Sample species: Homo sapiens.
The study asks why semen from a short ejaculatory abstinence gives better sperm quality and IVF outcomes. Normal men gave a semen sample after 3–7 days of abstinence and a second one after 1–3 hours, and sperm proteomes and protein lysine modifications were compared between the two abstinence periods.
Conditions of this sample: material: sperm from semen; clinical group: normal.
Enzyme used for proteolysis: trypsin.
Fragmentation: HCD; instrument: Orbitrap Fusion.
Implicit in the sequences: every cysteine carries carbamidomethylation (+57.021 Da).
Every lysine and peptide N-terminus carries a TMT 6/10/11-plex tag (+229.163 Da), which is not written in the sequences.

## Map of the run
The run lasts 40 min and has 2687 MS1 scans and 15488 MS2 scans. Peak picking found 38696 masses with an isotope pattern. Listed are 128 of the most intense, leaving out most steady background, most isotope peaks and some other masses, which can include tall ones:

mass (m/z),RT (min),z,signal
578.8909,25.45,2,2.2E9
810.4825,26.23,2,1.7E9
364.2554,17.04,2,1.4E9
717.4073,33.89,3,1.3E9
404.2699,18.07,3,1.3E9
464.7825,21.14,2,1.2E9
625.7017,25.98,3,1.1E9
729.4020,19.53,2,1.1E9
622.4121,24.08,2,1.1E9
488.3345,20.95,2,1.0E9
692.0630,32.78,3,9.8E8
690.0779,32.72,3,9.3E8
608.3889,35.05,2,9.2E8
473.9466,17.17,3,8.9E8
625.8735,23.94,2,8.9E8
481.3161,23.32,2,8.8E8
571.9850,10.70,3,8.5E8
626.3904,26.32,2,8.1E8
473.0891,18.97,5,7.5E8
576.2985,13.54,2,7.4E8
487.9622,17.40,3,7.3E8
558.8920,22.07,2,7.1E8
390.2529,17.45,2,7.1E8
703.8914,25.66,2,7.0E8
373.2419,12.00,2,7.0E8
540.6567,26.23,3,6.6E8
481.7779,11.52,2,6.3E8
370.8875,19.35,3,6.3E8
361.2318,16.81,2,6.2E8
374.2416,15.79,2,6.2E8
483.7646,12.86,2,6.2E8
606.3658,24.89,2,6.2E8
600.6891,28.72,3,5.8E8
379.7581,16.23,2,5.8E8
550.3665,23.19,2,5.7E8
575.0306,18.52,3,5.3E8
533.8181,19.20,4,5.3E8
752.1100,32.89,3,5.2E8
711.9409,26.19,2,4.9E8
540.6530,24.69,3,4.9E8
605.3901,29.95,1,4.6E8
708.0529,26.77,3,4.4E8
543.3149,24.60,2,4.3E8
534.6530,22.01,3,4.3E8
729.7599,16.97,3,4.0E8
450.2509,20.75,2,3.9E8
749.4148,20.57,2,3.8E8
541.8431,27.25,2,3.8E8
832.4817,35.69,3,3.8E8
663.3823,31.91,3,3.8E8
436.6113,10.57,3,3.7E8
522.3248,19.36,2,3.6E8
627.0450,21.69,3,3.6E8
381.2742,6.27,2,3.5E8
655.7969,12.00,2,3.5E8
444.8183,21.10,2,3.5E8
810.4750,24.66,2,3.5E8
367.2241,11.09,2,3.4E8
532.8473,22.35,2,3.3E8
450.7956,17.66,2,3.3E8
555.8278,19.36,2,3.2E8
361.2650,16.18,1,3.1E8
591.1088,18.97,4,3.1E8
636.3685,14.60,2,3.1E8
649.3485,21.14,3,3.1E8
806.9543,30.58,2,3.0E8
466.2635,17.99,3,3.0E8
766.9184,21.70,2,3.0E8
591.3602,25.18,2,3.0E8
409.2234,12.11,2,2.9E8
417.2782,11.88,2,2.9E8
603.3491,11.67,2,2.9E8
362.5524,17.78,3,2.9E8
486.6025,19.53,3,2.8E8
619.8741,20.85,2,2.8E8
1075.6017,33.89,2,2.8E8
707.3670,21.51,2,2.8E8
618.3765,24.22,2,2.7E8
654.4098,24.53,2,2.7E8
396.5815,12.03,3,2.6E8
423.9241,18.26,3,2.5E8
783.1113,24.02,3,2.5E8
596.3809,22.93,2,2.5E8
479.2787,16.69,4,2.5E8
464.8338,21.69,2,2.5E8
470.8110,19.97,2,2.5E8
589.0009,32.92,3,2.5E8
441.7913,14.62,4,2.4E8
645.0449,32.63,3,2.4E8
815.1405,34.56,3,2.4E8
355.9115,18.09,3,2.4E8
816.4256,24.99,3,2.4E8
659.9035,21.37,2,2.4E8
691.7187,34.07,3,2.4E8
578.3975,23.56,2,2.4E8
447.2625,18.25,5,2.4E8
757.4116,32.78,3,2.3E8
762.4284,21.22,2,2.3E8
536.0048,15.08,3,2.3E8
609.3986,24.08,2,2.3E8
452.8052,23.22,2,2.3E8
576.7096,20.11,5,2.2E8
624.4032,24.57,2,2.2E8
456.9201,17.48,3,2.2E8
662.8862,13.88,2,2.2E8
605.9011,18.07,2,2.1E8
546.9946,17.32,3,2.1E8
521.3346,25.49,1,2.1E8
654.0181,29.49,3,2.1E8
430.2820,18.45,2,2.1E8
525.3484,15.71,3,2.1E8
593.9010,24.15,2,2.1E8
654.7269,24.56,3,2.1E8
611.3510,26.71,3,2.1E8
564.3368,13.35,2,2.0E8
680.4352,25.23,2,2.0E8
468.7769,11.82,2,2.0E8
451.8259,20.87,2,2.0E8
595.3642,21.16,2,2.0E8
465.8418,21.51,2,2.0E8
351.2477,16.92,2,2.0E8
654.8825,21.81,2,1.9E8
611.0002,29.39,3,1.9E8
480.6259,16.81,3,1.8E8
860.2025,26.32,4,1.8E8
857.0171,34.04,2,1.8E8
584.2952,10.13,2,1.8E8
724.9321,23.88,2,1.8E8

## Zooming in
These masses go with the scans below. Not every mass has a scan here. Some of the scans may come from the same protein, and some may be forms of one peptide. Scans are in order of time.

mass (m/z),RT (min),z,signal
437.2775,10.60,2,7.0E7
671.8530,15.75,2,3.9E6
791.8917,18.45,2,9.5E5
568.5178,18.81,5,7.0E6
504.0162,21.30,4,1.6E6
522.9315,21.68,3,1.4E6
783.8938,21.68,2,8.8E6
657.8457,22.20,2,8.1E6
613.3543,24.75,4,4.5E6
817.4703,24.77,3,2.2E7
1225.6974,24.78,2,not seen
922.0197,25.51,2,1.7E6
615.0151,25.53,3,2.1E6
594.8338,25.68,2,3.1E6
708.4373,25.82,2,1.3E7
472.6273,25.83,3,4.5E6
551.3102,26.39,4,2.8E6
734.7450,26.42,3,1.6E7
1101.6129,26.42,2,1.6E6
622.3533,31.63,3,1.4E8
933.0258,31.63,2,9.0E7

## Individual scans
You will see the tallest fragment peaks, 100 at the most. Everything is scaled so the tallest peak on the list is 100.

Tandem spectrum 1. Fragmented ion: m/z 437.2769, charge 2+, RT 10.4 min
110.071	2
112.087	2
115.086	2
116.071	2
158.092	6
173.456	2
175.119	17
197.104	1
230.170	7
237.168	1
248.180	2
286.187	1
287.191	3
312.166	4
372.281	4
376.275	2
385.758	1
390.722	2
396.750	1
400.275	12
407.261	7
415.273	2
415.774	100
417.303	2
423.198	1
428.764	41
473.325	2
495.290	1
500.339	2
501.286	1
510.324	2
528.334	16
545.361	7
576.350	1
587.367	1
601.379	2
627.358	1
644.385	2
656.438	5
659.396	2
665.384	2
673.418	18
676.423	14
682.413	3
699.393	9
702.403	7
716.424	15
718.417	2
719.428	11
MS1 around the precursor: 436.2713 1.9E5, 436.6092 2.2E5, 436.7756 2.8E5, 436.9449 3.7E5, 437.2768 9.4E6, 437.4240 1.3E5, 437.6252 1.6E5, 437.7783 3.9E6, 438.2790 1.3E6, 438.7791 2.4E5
Interpreted peaks: none
Top candidate: not identified

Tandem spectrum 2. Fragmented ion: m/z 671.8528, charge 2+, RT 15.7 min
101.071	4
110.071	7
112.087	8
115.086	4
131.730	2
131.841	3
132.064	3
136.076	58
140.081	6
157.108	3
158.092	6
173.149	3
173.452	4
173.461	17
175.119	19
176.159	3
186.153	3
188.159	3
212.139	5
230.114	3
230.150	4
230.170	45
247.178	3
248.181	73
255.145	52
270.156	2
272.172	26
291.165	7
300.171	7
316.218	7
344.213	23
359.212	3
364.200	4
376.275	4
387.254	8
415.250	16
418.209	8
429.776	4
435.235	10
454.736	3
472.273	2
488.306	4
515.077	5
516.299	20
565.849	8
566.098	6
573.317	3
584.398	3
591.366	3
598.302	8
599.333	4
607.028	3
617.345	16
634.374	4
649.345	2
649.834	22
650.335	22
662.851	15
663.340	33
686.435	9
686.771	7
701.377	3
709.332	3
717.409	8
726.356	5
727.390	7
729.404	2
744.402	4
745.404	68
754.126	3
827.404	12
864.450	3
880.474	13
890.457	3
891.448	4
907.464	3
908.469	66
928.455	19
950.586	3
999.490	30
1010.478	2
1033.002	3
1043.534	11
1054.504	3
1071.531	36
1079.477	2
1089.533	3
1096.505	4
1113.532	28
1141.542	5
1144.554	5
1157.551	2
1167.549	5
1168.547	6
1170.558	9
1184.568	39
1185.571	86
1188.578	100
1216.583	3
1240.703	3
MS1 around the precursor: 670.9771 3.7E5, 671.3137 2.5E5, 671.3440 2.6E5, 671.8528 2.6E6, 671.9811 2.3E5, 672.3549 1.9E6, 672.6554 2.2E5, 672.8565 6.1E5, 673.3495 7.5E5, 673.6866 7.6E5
Interpreted peaks: 175.119 = y1 +R, 272.172 = y2 +P, 435.235 = y3 +Y, 598.302 = y4 +Y, 726.356 = y5 +Q, 827.404 = y6 +T, 928.455 = y7 +T, 999.490 = y8 +A, 344.213 = b1 +N, 415.250 = b2 +A, 516.299 = b3 +T, 617.345 = b4 +T, 745.404 = b5 +Q, 908.469 = b6 +Y, 1071.531 = b7 +Y, 157.108 = y1-H2O, 158.092 = y1-NH3, 255.145 = y2-NH3, 418.209 = y3-NH3, 709.332 = y5-NH3, 599.333 = b4-H2O, 727.390 = b5-H2O, 890.457 = b6-H2O, 891.448 = b6-NH3, 1054.504 = b7-NH3, 316.218 = a1, 387.254 = a2, 488.306 = a3, 717.409 = a5, 880.474 = a6, 1043.534 = a7, 662.851 = precursor-H2O++, 663.340 = precursor-NH3++, 230.114 = int. TQ, 101.071 = Imm-Q, 112.087 = Imm-R-NH3, 136.076 = Imm-Y, 230.170 = whole tag
Top candidate: NATTQYYPR (0.99)
Source protein: Dynein axonemal intermediate chain 3 (DNAI3, Q8IWG1)

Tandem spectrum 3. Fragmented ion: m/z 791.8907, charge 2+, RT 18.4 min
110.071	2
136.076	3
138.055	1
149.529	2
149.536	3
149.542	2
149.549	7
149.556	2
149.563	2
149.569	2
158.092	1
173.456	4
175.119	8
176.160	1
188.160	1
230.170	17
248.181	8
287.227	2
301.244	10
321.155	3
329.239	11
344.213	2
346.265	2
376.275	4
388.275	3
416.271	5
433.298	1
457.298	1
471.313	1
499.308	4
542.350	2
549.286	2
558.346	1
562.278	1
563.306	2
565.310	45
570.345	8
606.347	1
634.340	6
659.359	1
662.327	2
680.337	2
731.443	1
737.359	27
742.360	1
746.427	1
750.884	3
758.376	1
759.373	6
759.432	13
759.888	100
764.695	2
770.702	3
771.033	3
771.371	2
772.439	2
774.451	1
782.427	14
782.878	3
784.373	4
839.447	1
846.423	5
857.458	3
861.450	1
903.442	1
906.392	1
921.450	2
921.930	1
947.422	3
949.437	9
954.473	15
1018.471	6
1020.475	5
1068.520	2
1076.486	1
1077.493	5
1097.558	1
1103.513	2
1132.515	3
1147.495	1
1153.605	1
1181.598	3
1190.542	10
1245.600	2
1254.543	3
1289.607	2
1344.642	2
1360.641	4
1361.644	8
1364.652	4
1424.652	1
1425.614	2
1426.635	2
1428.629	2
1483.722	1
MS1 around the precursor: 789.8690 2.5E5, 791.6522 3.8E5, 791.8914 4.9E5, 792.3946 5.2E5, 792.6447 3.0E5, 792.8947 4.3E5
Interpreted peaks: 175.119 = y1 +R, 565.310 = y5, 680.337 = y6 +N(+0.98), 737.359 = y7 +G, 949.437 = y9 +PD, 1020.475 = y10 +A, 1254.543 = y12 +SM(+15.99), 329.239 = b1 +V, 416.271 = b2 +S, 563.306 = b3 +M(+15.99), 634.340 = b4 +A, 846.423 = b6 +PD, 903.442 = b7 +G, 1018.471 = b8 +N(+0.98), 1132.515 = b10 +GG, 1245.600 = b11 +L, 158.092 = y1-NH3, 321.155 = y2-NH3, 1103.513 = y11-CH4SO, 1190.542 = y12-CH4SO, 499.308 = b3-CH4SO, 570.345 = b4-CH4SO, 782.427 = b6-CH4SO, 839.447 = b7-CH4SO, 954.473 = b8-CH4SO, 1068.520 = b10-CH4SO, 1181.598 = b11-CH4SO, 301.244 = a1, 388.275 = a2, 606.347 = a4, 759.888 = precursor-CH4SO++, 782.878 = precursor-H2O++, 136.076 = Imm-Y, 230.170 = whole tag
Top candidate: VSM(+15.99)APDGN(+0.98)GGLYR (0.99)
Source protein: UDP-N-acetylhexosamine pyrophosphorylase (UAP1, Q16222)

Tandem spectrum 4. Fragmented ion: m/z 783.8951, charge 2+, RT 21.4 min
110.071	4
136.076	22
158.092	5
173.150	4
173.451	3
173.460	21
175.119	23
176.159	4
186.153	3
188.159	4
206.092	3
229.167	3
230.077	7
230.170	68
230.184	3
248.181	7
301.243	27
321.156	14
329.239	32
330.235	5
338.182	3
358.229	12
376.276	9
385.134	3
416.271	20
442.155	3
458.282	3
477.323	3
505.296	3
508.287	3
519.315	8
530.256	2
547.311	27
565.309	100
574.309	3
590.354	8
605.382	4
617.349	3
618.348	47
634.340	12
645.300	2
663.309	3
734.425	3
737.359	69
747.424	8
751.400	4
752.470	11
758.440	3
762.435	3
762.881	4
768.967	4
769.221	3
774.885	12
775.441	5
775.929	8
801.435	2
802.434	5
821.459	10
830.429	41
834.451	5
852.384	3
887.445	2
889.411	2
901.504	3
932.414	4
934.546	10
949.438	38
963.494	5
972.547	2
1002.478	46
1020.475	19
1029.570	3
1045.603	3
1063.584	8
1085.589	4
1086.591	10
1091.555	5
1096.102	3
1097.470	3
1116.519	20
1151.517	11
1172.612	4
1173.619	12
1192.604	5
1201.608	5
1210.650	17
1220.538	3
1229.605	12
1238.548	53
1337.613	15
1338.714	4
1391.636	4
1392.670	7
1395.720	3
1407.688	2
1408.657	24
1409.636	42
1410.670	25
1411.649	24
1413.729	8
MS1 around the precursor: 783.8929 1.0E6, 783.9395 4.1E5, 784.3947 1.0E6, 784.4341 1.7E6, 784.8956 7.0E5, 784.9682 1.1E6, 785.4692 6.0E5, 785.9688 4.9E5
Against scan 3, the neutral mass is about 15.99 Da lighter. Shared peaks include scan 3's b1, b2, y1, y5, y7, y9 and y10. Moved by the same mass: scan 3's b3 to 547.311, b4 to 618.348, b6 to 830.429, b7 to 887.445, b8 to 1002.478.
Interpreted peaks: 175.119 = y1 +R, 338.182 = y2 +Y, 508.287 = y4 +GL, 565.309 = y5 +G, 737.359 = y7 +GN(+0.98), 852.384 = y8 +D, 949.438 = y9 +P, 1020.475 = y10 +A, 1151.517 = y11 +M, 1238.548 = y12 +S, 329.239 = b1 +V, 416.271 = b2 +S, 547.311 = b3 +M, 618.348 = b4 +A, 830.429 = b6 +PD, 887.445 = b7 +G, 1002.478 = b8 +N(+0.98), 1116.519 = b10 +GG, 1229.605 = b11 +L, 1392.670 = b12 +Y, 158.092 = y1-NH3, 321.156 = y2-NH3, 663.309 = y6-NH3, 932.414 = y9-NH3, 1220.538 = y12-H2O, 301.243 = a1, 519.315 = a3, 590.354 = a4, 802.434 = a6, 1201.608 = a11, 774.885 = precursor-H2O++, 230.077 = int. GN(+0.98)G, 385.134 = int. PDGN(+0.98), 442.155 = int. PDGN(+0.98)G, 136.076 = Imm-Y, 230.170 = whole tag
Top candidate: VSMAPDGN(+0.98)GGLYR (0.99)
Source protein: UDP-N-acetylhexosamine pyrophosphorylase (UAP1, Q16222)

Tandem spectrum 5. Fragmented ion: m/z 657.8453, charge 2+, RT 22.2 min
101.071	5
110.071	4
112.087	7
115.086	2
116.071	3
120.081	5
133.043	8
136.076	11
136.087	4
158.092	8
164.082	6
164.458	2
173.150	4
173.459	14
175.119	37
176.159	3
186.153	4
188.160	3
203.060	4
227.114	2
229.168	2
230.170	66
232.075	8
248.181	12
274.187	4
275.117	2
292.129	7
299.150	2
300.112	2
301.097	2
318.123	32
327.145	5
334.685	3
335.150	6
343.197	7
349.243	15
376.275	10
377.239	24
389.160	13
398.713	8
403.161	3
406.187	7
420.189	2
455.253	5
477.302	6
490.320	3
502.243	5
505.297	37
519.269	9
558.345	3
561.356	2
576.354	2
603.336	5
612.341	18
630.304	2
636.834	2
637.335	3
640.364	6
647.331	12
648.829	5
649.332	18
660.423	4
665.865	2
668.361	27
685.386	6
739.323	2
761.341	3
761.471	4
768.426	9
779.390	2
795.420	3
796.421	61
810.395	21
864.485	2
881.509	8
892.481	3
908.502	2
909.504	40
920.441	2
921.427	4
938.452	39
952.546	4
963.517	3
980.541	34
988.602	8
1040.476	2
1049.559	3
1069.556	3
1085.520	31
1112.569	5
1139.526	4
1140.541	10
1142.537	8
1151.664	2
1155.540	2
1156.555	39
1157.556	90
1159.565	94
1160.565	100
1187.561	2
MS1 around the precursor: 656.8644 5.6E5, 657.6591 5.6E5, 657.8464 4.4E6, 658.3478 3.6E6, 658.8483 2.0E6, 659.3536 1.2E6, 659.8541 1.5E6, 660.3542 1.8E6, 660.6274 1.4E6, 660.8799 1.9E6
Interpreted peaks: 175.119 = y1 +R, 335.150 = y2 +C, 406.187 = y3 +A, 519.269 = y4 +L, 647.331 = y5 +Q, 810.395 = y6 +Y, 938.452 = y7 +Q, 377.239 = b1 +F, 505.297 = b2 +Q, 668.361 = b3 +Y, 796.421 = b4 +Q, 909.504 = b5 +L, 980.541 = b6 +A, 158.092 = y1-NH3, 318.123 = y2-NH3, 389.160 = y3-NH3, 502.243 = y4-NH3, 630.304 = y5-NH3, 921.427 = y7-NH3, 779.390 = b4-NH3, 892.481 = b5-NH3, 963.517 = b6-NH3, 349.243 = a1, 477.302 = a2, 640.364 = a3, 768.426 = a4, 881.509 = a5, 952.546 = a6, 649.332 = precursor-NH3++, 232.075 = int. AC, 292.129 = int. QY, 420.189 = int. QYQ, 101.071 = Imm-Q, 112.087 = Imm-R-NH3, 120.081 = Imm-F, 133.043 = Imm-C(cam), 136.076 = Imm-Y, 230.170 = whole tag
Top candidate: FQYQLACR (0.99)
Source protein: Transmembrane protein 209 (TMEM209, Q96SK2)

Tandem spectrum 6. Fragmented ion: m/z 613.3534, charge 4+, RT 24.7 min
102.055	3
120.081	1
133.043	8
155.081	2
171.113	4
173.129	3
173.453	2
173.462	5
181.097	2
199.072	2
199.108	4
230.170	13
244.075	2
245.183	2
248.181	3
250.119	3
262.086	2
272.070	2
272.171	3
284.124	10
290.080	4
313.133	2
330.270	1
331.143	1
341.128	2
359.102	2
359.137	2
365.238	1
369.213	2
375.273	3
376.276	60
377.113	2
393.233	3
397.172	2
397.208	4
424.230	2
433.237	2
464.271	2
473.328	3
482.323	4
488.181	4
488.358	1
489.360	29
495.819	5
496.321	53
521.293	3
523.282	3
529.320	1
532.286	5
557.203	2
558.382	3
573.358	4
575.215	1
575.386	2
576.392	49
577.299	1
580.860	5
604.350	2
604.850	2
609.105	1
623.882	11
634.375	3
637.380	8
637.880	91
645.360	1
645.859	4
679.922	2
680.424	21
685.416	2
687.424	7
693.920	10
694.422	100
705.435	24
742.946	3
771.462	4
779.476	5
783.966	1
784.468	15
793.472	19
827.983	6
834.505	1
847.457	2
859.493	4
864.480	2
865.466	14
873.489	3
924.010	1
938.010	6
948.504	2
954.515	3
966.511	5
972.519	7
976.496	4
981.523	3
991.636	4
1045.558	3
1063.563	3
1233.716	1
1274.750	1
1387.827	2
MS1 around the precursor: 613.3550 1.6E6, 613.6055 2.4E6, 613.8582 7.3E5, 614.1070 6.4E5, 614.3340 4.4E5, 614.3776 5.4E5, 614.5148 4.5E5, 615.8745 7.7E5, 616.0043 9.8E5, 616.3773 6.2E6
Interpreted peaks: 376.276 = y1 +K, 489.360 = y2 +L, 245.183 = y2++, 576.392 = y3 +S, 705.435 = y4 +E, 865.466 = y5 +C, 433.237 = y5++, 966.511 = y6 +T, 1063.563 = y7 +P, 532.286 = y7++, 393.233 = b1 +Y, 464.271 = b2 +A, 521.293 = b3 +G, 634.375 = b4 +L, 991.636 = b5 +K, 496.321 = b5++, 573.358 = b7++ +PG, 1274.750 = b8 +E, 637.880 = b8++, 1387.827 = b9 +L, 694.422 = b9++, 742.946 = b10++ +P, 793.472 = b11++ +T, 873.489 = b12++ +C, 938.010 = b13++ +E, 981.523 = b14++ +S, 558.382 = y3-H2O, 687.424 = y4-H2O, 847.457 = y5-H2O, 424.230 = y5-H2O++, 948.504 = y6-H2O, 1045.558 = y7-H2O, 523.282 = y7-H2O++, 685.416 = b9-H2O++, 784.468 = b11-H2O++, 864.480 = b12-H2O++, 972.519 = b14-H2O++, 365.238 = a1, 155.081 = int. PG, 171.113 = int. GL, 181.097 = int. PT-H2O, 199.108 = int. PT, 244.075 = int. TC-H2O, 262.086 = int. TC, 272.070 = int. CE-H2O, 284.124 = int. PGE, 290.080 = int. CE, 341.128 = int. PTC-H2O, 359.102 = int. CES-H2O, 359.137 = int. PTC, 377.113 = int. CES, 397.208 = int. PGEL, 488.181 = int. PTCE, 575.215 = int. PTCES, 102.055 = Imm-E, 133.043 = Imm-C(cam), 230.170 = whole tag
Top candidate: YAGLKPGELPTCESLK (0.99)
Source protein: Phosphoglycerate mutase 2 (PGAM2, P15259)

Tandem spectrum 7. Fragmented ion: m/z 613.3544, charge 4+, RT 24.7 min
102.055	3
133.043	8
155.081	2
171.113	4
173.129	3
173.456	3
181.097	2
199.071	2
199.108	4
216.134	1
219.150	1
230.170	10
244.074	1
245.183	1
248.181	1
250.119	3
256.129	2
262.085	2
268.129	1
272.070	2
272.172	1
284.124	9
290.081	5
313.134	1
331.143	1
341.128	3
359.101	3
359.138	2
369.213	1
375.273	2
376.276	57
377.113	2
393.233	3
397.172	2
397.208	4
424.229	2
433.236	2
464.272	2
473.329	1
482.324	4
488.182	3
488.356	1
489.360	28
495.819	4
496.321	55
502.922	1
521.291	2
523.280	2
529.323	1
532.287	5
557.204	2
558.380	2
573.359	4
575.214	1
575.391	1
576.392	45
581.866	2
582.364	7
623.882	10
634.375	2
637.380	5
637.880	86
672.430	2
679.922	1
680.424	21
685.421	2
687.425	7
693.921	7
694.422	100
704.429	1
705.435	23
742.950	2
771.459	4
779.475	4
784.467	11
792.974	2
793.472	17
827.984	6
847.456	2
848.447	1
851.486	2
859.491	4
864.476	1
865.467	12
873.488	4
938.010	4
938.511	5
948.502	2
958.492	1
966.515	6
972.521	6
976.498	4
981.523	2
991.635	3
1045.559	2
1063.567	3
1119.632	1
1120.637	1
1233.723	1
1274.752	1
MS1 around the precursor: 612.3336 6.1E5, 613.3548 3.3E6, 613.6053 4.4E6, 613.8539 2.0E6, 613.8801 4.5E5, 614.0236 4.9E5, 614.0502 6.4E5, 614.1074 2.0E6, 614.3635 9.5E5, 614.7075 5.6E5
Same precursor as scan 6 and at about the same time. Shared peaks include scan 6's y2++, y3, y4, y5, y5++, y6, y7 and y7++.
Interpreted peaks: 376.276 = y1 +K, 489.360 = y2 +L, 245.183 = y2++, 576.392 = y3 +S, 705.435 = y4 +E, 865.467 = y5 +C, 433.236 = y5++, 966.515 = y6 +T, 1063.567 = y7 +P, 532.287 = y7++, 393.233 = b1 +Y, 464.272 = b2 +A, 521.291 = b3 +G, 634.375 = b4 +L, 991.635 = b5 +K, 496.321 = b5++, 573.359 = b7++ +PG, 1274.752 = b8 +E, 637.880 = b8++, 694.422 = b9++ +L, 742.950 = b10++ +P, 793.472 = b11++ +T, 873.488 = b12++ +C, 938.010 = b13++ +E, 981.523 = b14++ +S, 558.380 = y3-H2O, 687.425 = y4-H2O, 847.456 = y5-H2O, 848.447 = y5-NH3, 424.229 = y5-H2O++, 948.502 = y6-H2O, 1045.559 = y7-H2O, 523.280 = y7-H2O++, 685.421 = b9-H2O++, 784.467 = b11-H2O++, 864.476 = b12-H2O++, 972.521 = b14-H2O++, 155.081 = int. PG, 171.113 = int. GL, 181.097 = int. PT-H2O, 199.108 = int. PT, 244.074 = int. TC-H2O, 262.085 = int. TC, 272.070 = int. CE-H2O, 284.124 = int. PGE, 290.081 = int. CE, 341.128 = int. PTC-H2O, 359.101 = int. CES-H2O, 359.138 = int. PTC, 377.113 = int. CES, 397.208 = int. PGEL, 488.182 = int. PTCE, 575.214 = int. PTCES, 102.055 = Imm-E, 133.043 = Imm-C(cam), 230.170 = whole tag, 938.511 = b13++ isotope
Top candidate: YAGLKPGELPTCESLK (0.99)
Source protein: Phosphoglycerate mutase 2 (PGAM2, P15259)

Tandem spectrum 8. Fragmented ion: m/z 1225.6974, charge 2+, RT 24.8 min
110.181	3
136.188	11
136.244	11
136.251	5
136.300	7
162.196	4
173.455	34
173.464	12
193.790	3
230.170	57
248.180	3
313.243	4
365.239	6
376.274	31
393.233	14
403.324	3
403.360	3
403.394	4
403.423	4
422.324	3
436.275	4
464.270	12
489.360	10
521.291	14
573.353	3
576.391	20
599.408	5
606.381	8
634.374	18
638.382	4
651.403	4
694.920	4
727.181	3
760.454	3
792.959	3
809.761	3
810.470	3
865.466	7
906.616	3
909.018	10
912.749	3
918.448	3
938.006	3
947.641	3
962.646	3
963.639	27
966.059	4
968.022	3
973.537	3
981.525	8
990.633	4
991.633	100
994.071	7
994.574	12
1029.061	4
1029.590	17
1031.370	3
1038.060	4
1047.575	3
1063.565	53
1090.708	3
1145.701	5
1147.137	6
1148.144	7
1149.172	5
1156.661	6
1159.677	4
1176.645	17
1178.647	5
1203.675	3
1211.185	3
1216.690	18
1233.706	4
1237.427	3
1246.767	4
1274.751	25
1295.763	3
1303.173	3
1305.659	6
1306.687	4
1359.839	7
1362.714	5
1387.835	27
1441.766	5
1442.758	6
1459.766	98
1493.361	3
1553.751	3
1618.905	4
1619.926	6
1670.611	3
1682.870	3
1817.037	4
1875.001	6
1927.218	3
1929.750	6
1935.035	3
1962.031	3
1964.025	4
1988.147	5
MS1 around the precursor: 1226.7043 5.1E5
The same neutral mass as scan 6, in a different charge state and at about the same time. Shared peaks include that scan's b9, b13++, b14++, y1, y2, y3, y5 and y7.
Interpreted peaks: 376.274 = y1 +K, 489.360 = y2 +L, 576.391 = y3 +S, 865.466 = y5 +CE, 1063.565 = y7 +PT, 1176.645 = y8 +L, 1362.714 = y10 +GE, 1459.766 = y11 +P, 1817.037 = y12 +K, 909.018 = y12++, 994.071 = y14++ +GL, 1029.590 = y15++ +A, 393.233 = b1 +Y, 464.270 = b2 +A, 521.291 = b3 +G, 634.374 = b4 +L, 991.633 = b5 +K, 1145.701 = b7 +PG, 1274.751 = b8 +E, 1387.835 = b9 +L, 1875.001 = b13, 938.006 = b13++, 1962.031 = b14 +S, 981.525 = b14++, 1038.060 = b15++ +L, 1441.766 = y11-H2O, 1029.061 = b15-H2O++, 365.239 = a1, 436.275 = a2, 606.381 = a4, 963.639 = a5, 1359.839 = a9, 1216.690 = precursor-H2O++, 599.408 = int. AGLK, 230.170 = whole tag, 994.574 = y14++ isotope, 1442.758 = y11-H2O isotope
Top candidate: YAGLKPGELPTCESLK (0.99)
Source protein: Phosphoglycerate mutase 2 (PGAM2, P15259)

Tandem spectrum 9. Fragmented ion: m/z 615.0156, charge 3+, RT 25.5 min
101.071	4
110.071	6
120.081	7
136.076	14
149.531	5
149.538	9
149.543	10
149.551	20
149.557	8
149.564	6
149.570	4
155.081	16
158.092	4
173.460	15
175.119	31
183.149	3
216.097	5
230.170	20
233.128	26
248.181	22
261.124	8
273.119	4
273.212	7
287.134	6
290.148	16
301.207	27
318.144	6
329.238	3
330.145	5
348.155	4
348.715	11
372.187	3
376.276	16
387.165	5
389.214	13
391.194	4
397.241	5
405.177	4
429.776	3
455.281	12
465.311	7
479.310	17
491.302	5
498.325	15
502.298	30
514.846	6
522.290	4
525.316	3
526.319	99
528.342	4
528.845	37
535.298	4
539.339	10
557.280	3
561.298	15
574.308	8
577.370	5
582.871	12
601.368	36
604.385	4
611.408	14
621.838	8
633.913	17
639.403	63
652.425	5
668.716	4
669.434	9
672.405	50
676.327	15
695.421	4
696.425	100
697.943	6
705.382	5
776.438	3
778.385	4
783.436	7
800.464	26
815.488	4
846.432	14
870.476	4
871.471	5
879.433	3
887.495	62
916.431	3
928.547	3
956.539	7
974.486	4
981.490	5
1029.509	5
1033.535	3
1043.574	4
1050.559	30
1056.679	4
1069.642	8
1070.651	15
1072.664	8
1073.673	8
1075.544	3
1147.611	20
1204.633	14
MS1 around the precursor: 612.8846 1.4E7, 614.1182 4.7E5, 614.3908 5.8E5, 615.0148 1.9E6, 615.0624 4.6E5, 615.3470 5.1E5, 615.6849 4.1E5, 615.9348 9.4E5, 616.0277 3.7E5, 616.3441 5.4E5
Interpreted peaks: 175.119 = y1 +R, 290.148 = y2 +D, 389.214 = y3 +V, 502.298 = y4 +L, 601.368 = y5 +V, 672.405 = y6 +A, 800.464 = y7 +Q, 887.495 = y8 +S, 1050.559 = y9 +Y, 1147.611 = y10 +P, 574.308 = y10++, 1204.633 = y11 +G, 301.207 = b1 +A, 455.281 = b3 +PG, 526.319 = b4 +A, 639.403 = b5 +I, 696.425 = b6 +G, 956.539 = b8 +PY, 1043.574 = b9 +S, 158.092 = y1-NH3, 273.119 = y2-NH3, 372.187 = y3-NH3, 783.436 = y7-NH3, 870.476 = y8-NH3, 1033.535 = y9-NH3, 273.212 = a1, 498.325 = a4, 611.408 = a5, 928.547 = a8, 155.081 = int. PG, 216.097 = int. SQ, 233.128 = int. PY-CO, 261.124 = int. PY, 287.134 = int. SQA, 318.144 = int. GPY, 330.145 = int. PYS-H2O, 348.155 = int. PYS, 405.177 = int. GPYS, 101.071 = Imm-Q, 136.076 = Imm-Y, 230.170 = whole tag
Top candidate: APGAIGPYSQAVLVDR (0.99)
Source protein: 2-iminobutanoate/2-iminopropanoate deaminase (RIDA, P52758)

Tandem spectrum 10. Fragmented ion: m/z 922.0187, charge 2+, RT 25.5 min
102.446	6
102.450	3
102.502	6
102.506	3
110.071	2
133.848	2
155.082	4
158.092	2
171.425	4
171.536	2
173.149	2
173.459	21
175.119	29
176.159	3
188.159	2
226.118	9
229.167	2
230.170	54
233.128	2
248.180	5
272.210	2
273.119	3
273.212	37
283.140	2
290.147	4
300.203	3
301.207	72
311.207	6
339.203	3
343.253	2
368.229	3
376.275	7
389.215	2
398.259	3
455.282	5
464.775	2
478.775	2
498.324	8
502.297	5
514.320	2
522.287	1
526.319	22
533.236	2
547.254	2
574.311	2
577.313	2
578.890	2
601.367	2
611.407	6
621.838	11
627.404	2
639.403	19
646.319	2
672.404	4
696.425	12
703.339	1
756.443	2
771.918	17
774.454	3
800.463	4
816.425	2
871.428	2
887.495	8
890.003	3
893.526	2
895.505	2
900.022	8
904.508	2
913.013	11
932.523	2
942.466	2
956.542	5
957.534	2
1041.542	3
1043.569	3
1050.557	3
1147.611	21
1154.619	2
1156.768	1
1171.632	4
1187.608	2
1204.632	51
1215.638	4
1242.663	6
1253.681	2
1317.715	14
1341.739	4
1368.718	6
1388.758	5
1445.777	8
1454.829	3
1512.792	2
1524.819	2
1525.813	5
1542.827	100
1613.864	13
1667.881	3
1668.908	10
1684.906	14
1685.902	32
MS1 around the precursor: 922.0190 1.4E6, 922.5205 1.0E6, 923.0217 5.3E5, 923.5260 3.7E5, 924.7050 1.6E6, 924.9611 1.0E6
The same neutral mass as scan 9, in a different charge state and at about the same time. Shared peaks include scan 9's y5, y6, y7, y8, y9, y10, y10++ and y11.
Interpreted peaks: 175.119 = y1 +R, 290.147 = y2 +D, 389.215 = y3 +V, 502.297 = y4 +L, 601.367 = y5 +V, 672.404 = y6 +A, 800.463 = y7 +Q, 887.495 = y8 +S, 1050.557 = y9 +Y, 1147.611 = y10 +P, 574.311 = y10++, 1204.632 = y11 +G, 1317.715 = y12 +I, 1388.758 = y13 +A, 1445.777 = y14 +G, 1542.827 = y15 +P, 771.918 = y15++, 301.207 = b1 +A, 398.259 = b2 +P, 455.282 = b3 +G, 526.319 = b4 +A, 639.403 = b5 +I, 696.425 = b6 +G, 956.542 = b8 +PY, 1043.569 = b9 +S, 1171.632 = b10 +Q, 1242.663 = b11 +A, 1341.739 = b12 +V, 1454.829 = b13 +L, 1668.908 = b15 +VD, 158.092 = y1-NH3, 273.119 = y2-NH3, 1187.608 = y11-NH3, 1524.819 = y15-H2O, 1525.813 = y15-NH3, 273.212 = a1, 498.324 = a4, 611.407 = a5, 913.013 = precursor-H2O++, 155.082 = int. PG, 226.118 = int. PGA, 339.203 = int. PGAI, 547.254 = int. PYSQA, 646.319 = int. PYSQAV, 230.170 = whole tag
Top candidate: APGAIGPYSQAVLVDR (0.99)
Source protein: 2-iminobutanoate/2-iminopropanoate deaminase (RIDA, P52758)

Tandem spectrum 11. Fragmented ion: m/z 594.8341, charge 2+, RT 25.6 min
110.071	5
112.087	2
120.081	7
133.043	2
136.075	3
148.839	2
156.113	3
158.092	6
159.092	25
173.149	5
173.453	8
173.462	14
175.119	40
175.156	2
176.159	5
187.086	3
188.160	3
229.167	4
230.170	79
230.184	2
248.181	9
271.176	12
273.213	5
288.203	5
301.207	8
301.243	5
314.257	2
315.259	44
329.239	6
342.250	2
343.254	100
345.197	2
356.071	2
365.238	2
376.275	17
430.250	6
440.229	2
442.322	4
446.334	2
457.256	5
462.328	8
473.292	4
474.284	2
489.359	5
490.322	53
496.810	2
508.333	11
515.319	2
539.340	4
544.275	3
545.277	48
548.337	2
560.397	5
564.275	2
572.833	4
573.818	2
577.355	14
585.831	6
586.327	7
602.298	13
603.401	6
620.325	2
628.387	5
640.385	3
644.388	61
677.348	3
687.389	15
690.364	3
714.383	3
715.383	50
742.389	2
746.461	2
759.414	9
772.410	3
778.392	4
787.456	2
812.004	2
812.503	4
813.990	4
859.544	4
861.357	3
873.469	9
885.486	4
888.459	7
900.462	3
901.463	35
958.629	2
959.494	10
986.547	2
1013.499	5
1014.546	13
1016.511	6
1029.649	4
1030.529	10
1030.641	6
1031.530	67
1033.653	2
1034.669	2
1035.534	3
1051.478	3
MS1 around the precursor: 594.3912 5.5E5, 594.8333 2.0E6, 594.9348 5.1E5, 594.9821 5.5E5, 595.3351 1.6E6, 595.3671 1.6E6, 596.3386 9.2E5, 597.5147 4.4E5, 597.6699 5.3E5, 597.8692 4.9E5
Interpreted peaks: 175.119 = y1 +R, 288.203 = y2 +L, 474.284 = y3 +W, 644.388 = y5 +GL, 759.414 = y6 +D, 888.459 = y7 +E, 301.207 = b1 +A, 430.250 = b2 +E, 545.277 = b3 +D, 602.298 = b4 +G, 715.383 = b5 +L, 901.463 = b6 +W, 1014.546 = b7 +L, 158.092 = y1-NH3, 271.176 = y2-NH3, 457.256 = y3-NH3, 742.389 = y6-NH3, 273.213 = a1, 687.389 = a5, 873.469 = a6, 986.547 = a7, 585.831 = precursor-H2O++, 112.087 = Imm-R-NH3, 159.092 = Imm-W, 230.170 = whole tag
Top candidate: AEDGLWLR (0.99)
Source protein: Cytochrome P450 4F8 (CYP4F8, P98187)
Another precursor seems to contribute: VLADALK (2+, m/z 594.39): 376.275 = y1, 442.322 = b2, 489.359 = y2, 560.397 = y3, 628.387 = b4, 746.461 = y5, 812.503 = b6, 859.544 = y6

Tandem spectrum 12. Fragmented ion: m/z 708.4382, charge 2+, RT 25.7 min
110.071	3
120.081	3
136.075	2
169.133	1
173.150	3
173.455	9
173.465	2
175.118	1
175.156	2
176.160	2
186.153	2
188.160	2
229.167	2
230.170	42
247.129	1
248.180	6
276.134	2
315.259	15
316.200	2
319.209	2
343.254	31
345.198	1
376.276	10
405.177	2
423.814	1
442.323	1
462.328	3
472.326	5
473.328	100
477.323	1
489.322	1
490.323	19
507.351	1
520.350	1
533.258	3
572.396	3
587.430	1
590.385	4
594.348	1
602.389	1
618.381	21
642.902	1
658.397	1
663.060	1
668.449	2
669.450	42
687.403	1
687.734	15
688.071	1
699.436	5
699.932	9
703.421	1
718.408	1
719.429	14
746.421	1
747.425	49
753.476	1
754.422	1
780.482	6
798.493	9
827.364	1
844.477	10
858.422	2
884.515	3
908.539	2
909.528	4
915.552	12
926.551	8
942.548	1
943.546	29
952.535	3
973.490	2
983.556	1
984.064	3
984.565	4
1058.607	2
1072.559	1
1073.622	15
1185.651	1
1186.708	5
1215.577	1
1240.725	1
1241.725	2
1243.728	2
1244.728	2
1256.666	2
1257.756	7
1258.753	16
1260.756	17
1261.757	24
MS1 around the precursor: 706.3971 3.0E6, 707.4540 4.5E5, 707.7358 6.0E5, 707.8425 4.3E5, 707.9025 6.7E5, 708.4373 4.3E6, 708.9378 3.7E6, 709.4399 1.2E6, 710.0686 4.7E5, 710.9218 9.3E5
Interpreted peaks: 376.276 = y1 +K, 473.328 = y2 +P, 572.396 = y3 +V, 669.450 = y4 +P, 798.493 = y5 +E, 926.551 = y6 +Q, 1073.622 = y7 +F, 343.254 = b1 +L, 490.323 = b2 +F, 618.381 = b3 +Q, 747.425 = b4 +E, 844.477 = b5 +P, 943.546 = b6 +V, 780.482 = y5-H2O, 908.539 = y6-H2O, 909.528 = y6-NH3, 315.259 = a1, 462.328 = a2, 590.385 = a3, 719.429 = a4, 915.552 = a6, 699.436 = precursor-H2O++, 276.134 = int. FQ, 405.177 = int. FQE, 120.081 = Imm-F, 230.170 = whole tag
Top candidate: LFQEPVPK (0.99)
Source protein: Left-right determination factor 1 (LEFTY1, O75610) (or a close relative)
Another precursor seems to contribute: LVSEYMSK (2+, m/z 707.91): 442.323 = b2, 594.348 = y3, 658.397 = b4, 973.490 = y6, 1072.559 = y7

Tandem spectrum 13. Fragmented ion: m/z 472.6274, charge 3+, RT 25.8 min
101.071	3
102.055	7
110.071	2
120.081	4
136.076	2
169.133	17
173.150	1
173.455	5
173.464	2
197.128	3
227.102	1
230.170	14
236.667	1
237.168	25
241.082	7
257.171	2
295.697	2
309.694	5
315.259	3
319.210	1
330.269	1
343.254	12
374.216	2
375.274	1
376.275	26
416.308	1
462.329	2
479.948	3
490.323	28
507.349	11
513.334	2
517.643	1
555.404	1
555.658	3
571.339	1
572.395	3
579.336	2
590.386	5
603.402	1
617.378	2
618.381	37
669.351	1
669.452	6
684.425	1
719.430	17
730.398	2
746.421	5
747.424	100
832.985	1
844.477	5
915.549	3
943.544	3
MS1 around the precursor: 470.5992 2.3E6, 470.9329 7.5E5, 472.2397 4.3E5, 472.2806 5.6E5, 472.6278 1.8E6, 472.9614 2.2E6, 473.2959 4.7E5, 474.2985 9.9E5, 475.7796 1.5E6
The same neutral mass as scan 12, in a different charge state and at about the same time. Shared peaks include that scan's b2, b3, b4, b5, b6, y1, y3 and y4.
Interpreted peaks: 376.275 = y1 +K, 237.168 = y2++ +P, 572.395 = y3 +V, 669.452 = y4 +P, 343.254 = b1 +L, 490.323 = b2 +F, 618.381 = b3 +Q, 747.424 = b4 +E, 844.477 = b5 +P, 943.544 = b6 +V, 730.398 = b4-NH3, 315.259 = a1, 462.329 = a2, 590.386 = a3, 719.430 = a4, 915.549 = a6, 169.133 = int. PV-CO, 197.128 = int. PV, 227.102 = int. EP, 101.071 = Imm-Q, 102.055 = Imm-E, 120.081 = Imm-F, 230.170 = whole tag
Top candidate: LFQEPVPK (0.99)
Source protein: Left-right determination factor 1 (LEFTY1, O75610) (or a close relative)

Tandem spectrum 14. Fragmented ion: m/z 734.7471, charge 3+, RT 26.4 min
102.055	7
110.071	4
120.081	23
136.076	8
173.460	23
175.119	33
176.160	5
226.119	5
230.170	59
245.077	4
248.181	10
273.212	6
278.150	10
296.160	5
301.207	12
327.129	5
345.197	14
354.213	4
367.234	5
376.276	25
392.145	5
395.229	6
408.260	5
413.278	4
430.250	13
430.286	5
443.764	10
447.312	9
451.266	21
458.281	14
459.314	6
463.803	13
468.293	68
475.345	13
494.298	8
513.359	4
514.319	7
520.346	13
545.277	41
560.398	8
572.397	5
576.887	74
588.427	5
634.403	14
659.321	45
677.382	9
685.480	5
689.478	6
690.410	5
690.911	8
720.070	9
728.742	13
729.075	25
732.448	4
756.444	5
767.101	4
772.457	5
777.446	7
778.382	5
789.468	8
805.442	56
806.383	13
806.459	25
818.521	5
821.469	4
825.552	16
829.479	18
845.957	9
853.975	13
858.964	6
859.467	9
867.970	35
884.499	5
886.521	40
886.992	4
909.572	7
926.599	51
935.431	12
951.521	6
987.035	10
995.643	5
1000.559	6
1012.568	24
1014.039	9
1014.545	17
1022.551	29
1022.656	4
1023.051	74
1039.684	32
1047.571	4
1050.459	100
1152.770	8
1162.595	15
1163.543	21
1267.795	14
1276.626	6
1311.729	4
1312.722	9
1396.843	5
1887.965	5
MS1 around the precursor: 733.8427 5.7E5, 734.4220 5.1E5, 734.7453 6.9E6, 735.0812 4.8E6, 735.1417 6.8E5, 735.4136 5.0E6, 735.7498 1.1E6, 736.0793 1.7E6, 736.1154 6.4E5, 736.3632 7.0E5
Interpreted peaks: 175.119 = y1 +R, 468.293 = y4 +PPV, 825.552 = y5 +K, 413.278 = y5++, 926.599 = y6 +T, 463.803 = y6++, 1039.684 = y7 +I, 520.346 = y7++, 1152.770 = y8 +I, 576.887 = y8++, 1267.795 = y9 +D, 634.403 = y9++, 1396.843 = y10 +E, 772.457 = y11++ +F, 829.479 = y12++ +N, 886.992 = y13++ +D, 951.521 = y14++ +E, 301.207 = b1 +A, 430.250 = b2 +E, 545.277 = b3 +D, 659.321 = b4 +N, 806.383 = b5 +F, 935.431 = b6 +E, 1050.459 = b7 +D, 1163.543 = b8 +I, 1276.626 = b9 +I, 867.970 = b11++ +TK, 354.213 = y3-NH3, 451.266 = y4-NH3, 909.572 = y6-NH3, 1022.656 = y7-NH3, 690.410 = y10-NH3++, 858.964 = b11-H2O++, 273.212 = a1, 728.742 = precursor-H2O+++, 729.075 = precursor-NH3+++, 245.077 = int. ED, 392.145 = int. FED, 459.314 = int. TK, 572.397 = int. ITK, 685.480 = int. IITK, 102.055 = Imm-E, 120.081 = Imm-F, 230.170 = whole tag, 690.911 = y10-NH3++ isotope, 859.467 = b11-H2O++ isotope
Top candidate: AEDNFEDIITKPPVR (0.99)
Source protein: Cytoplasmic dynein 1 light intermediate chain 1 (DYNC1LI1, Q9Y6G9)

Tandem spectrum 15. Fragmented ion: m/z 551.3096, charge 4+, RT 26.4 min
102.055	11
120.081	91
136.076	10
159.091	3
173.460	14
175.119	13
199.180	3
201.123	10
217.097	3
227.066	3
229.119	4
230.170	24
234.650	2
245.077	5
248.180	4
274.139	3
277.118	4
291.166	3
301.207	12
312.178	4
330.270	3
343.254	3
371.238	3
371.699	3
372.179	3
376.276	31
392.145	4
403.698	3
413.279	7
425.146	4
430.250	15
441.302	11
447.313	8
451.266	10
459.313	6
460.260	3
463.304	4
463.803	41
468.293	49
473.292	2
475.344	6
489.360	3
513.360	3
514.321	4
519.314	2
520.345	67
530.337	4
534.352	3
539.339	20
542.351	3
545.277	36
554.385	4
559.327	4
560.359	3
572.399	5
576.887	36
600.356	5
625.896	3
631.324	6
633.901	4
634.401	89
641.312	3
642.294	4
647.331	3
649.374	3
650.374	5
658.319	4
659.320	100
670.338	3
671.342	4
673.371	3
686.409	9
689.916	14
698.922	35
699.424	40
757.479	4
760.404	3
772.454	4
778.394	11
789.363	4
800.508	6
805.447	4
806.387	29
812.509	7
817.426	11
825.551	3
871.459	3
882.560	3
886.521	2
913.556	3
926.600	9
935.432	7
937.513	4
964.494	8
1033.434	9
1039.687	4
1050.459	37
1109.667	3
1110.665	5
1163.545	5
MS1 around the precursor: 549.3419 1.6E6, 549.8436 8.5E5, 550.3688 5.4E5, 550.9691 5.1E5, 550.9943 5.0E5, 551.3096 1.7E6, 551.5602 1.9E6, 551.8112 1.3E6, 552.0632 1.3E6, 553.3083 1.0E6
The same neutral mass as scan 14, at another charge and at about the same time. Shared peaks include scan 14's y5++, y6, y6++, y7, y7++, y8++, y9++ and y11++.
Interpreted peaks: 175.119 = y1 +R, 371.238 = y3 +PV, 468.293 = y4 +P, 234.650 = y4++, 825.551 = y5 +K, 413.279 = y5++, 926.600 = y6 +T, 463.803 = y6++, 1039.687 = y7 +I, 520.345 = y7++, 576.887 = y8++ +I, 634.401 = y9++ +D, 698.922 = y10++ +E, 772.454 = y11++ +F, 301.207 = b1 +A, 430.250 = b2 +E, 545.277 = b3 +D, 659.320 = b4 +N, 806.387 = b5 +F, 935.432 = b6 +E, 1050.459 = b7 +D, 1163.545 = b8 +I, 451.266 = y4-NH3, 689.916 = y10-H2O++, 641.312 = b4-H2O, 642.294 = b4-NH3, 789.363 = b5-NH3, 1033.434 = b7-NH3, 631.324 = a4, 778.394 = a5, 201.123 = int. DI-CO, 227.066 = int. ED-H2O, 229.119 = int. DI, 245.077 = int. ED, 277.118 = int. FE, 392.145 = int. FED, 441.302 = int. TK-H2O, 459.313 = int. TK, 554.385 = int. ITK-H2O, 572.399 = int. ITK, 102.055 = Imm-E, 120.081 = Imm-F, 230.170 = whole tag, 699.424 = y10++ isotope
Top candidate: AEDNFEDIITKPPVR (0.99)
Source protein: Cytoplasmic dynein 1 light intermediate chain 1 (DYNC1LI1, Q9Y6G9)

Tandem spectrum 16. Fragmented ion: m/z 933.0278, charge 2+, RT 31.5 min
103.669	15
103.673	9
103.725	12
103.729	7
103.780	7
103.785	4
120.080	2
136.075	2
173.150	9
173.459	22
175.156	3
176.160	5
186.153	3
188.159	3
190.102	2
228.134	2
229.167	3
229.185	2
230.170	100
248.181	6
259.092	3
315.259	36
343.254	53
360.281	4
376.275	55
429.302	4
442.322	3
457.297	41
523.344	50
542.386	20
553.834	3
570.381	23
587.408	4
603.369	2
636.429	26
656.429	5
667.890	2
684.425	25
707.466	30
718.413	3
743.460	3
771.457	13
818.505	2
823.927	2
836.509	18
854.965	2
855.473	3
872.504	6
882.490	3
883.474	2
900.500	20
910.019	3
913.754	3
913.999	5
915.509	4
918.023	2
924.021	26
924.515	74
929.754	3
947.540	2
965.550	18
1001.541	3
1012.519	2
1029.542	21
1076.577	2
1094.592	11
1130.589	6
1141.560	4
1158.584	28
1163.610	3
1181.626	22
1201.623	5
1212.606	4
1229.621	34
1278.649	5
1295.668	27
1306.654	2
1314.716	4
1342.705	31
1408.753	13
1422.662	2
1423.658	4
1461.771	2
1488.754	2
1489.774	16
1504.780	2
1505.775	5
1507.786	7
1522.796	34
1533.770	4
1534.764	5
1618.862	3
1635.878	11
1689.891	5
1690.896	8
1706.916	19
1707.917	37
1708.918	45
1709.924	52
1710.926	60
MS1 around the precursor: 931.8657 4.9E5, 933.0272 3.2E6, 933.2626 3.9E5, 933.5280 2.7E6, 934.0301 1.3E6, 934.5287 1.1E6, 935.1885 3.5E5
Interpreted peaks: 376.275 = y1 +K, 523.344 = y2 +F, 636.429 = y3 +L, 707.466 = y4 +A, 836.509 = y5 +E, 965.550 = y6 +E, 1094.592 = y7 +E, 1181.626 = y8 +S, 1295.668 = y9 +N, 1408.753 = y10 +L, 1522.796 = y11 +N, 343.254 = b1 +I, 457.297 = b2 +N, 570.381 = b3 +L, 684.425 = b4 +N, 771.457 = b5 +S, 900.500 = b6 +E, 1029.542 = b7 +E, 1158.584 = b8 +E, 1229.621 = b9 +A, 1342.705 = b10 +L, 1489.774 = b11 +F, 818.505 = y5-H2O, 947.540 = y6-H2O, 1076.577 = y7-H2O, 1163.610 = y8-H2O, 1278.649 = y9-NH3, 1504.780 = y11-H2O, 1505.775 = y11-NH3, 882.490 = b6-H2O, 883.474 = b6-NH3, 1012.519 = b7-NH3, 1141.560 = b8-NH3, 315.259 = a1, 429.302 = a2, 542.386 = a3, 656.429 = a4, 743.460 = a5, 872.504 = a6, 1001.541 = a7, 1130.589 = a8, 1201.623 = a9, 1314.716 = a10, 1461.771 = a11, 924.021 = precursor-H2O++, 924.515 = precursor-NH3++, 228.134 = int. NL, 259.092 = int. EE, 120.080 = Imm-F, 230.170 = whole tag
Top candidate: INLNSEEEALFK (0.99)
Source protein: L-lactate dehydrogenase C chain (LDHC, P07864)

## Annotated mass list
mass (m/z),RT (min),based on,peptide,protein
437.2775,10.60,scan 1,unassigned,-
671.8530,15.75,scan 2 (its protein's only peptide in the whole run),NATTQYYPR,DNAI3 (rests on one peptide)
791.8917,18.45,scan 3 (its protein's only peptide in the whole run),VSM(+15.99)APDGN(+0.98)GGLYR,UAP1 (rests on one peptide)
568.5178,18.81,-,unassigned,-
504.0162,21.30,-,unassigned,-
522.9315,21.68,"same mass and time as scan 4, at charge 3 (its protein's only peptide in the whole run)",VSMAPDGN(+0.98)GGLYR,UAP1 (rests on one peptide)
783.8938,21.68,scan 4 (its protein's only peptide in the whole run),VSMAPDGN(+0.98)GGLYR,UAP1 (rests on one peptide)
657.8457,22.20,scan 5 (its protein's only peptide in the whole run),FQYQLACR,TMEM209 (rests on one peptide)
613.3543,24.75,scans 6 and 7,YAGLKPGELPTCESLK,PGAM2
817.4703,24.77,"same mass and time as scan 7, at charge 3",YAGLKPGELPTCESLK,PGAM2
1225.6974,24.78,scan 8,YAGLKPGELPTCESLK,PGAM2
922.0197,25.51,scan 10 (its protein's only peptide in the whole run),APGAIGPYSQAVLVDR,RIDA (rests on one peptide)
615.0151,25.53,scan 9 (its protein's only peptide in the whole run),APGAIGPYSQAVLVDR,RIDA (rests on one peptide)
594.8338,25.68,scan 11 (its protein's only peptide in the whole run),AEDGLWLR,CYP4F8 (rests on one peptide)
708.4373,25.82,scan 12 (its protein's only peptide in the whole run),LFQEPVPK,LEFTY1 (or a close relative) (rests on one peptide)
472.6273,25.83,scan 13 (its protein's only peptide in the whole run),LFQEPVPK,LEFTY1 (or a close relative) (rests on one peptide)
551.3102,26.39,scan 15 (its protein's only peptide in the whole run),AEDNFEDIITKPPVR,DYNC1LI1 (rests on one peptide)
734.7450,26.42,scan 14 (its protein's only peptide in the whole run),AEDNFEDIITKPPVR,DYNC1LI1 (rests on one peptide)
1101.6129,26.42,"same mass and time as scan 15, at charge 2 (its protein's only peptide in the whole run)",AEDNFEDIITKPPVR,DYNC1LI1 (rests on one peptide)
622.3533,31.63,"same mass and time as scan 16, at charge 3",INLNSEEEALFK,LDHC
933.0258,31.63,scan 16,INLNSEEEALFK,LDHC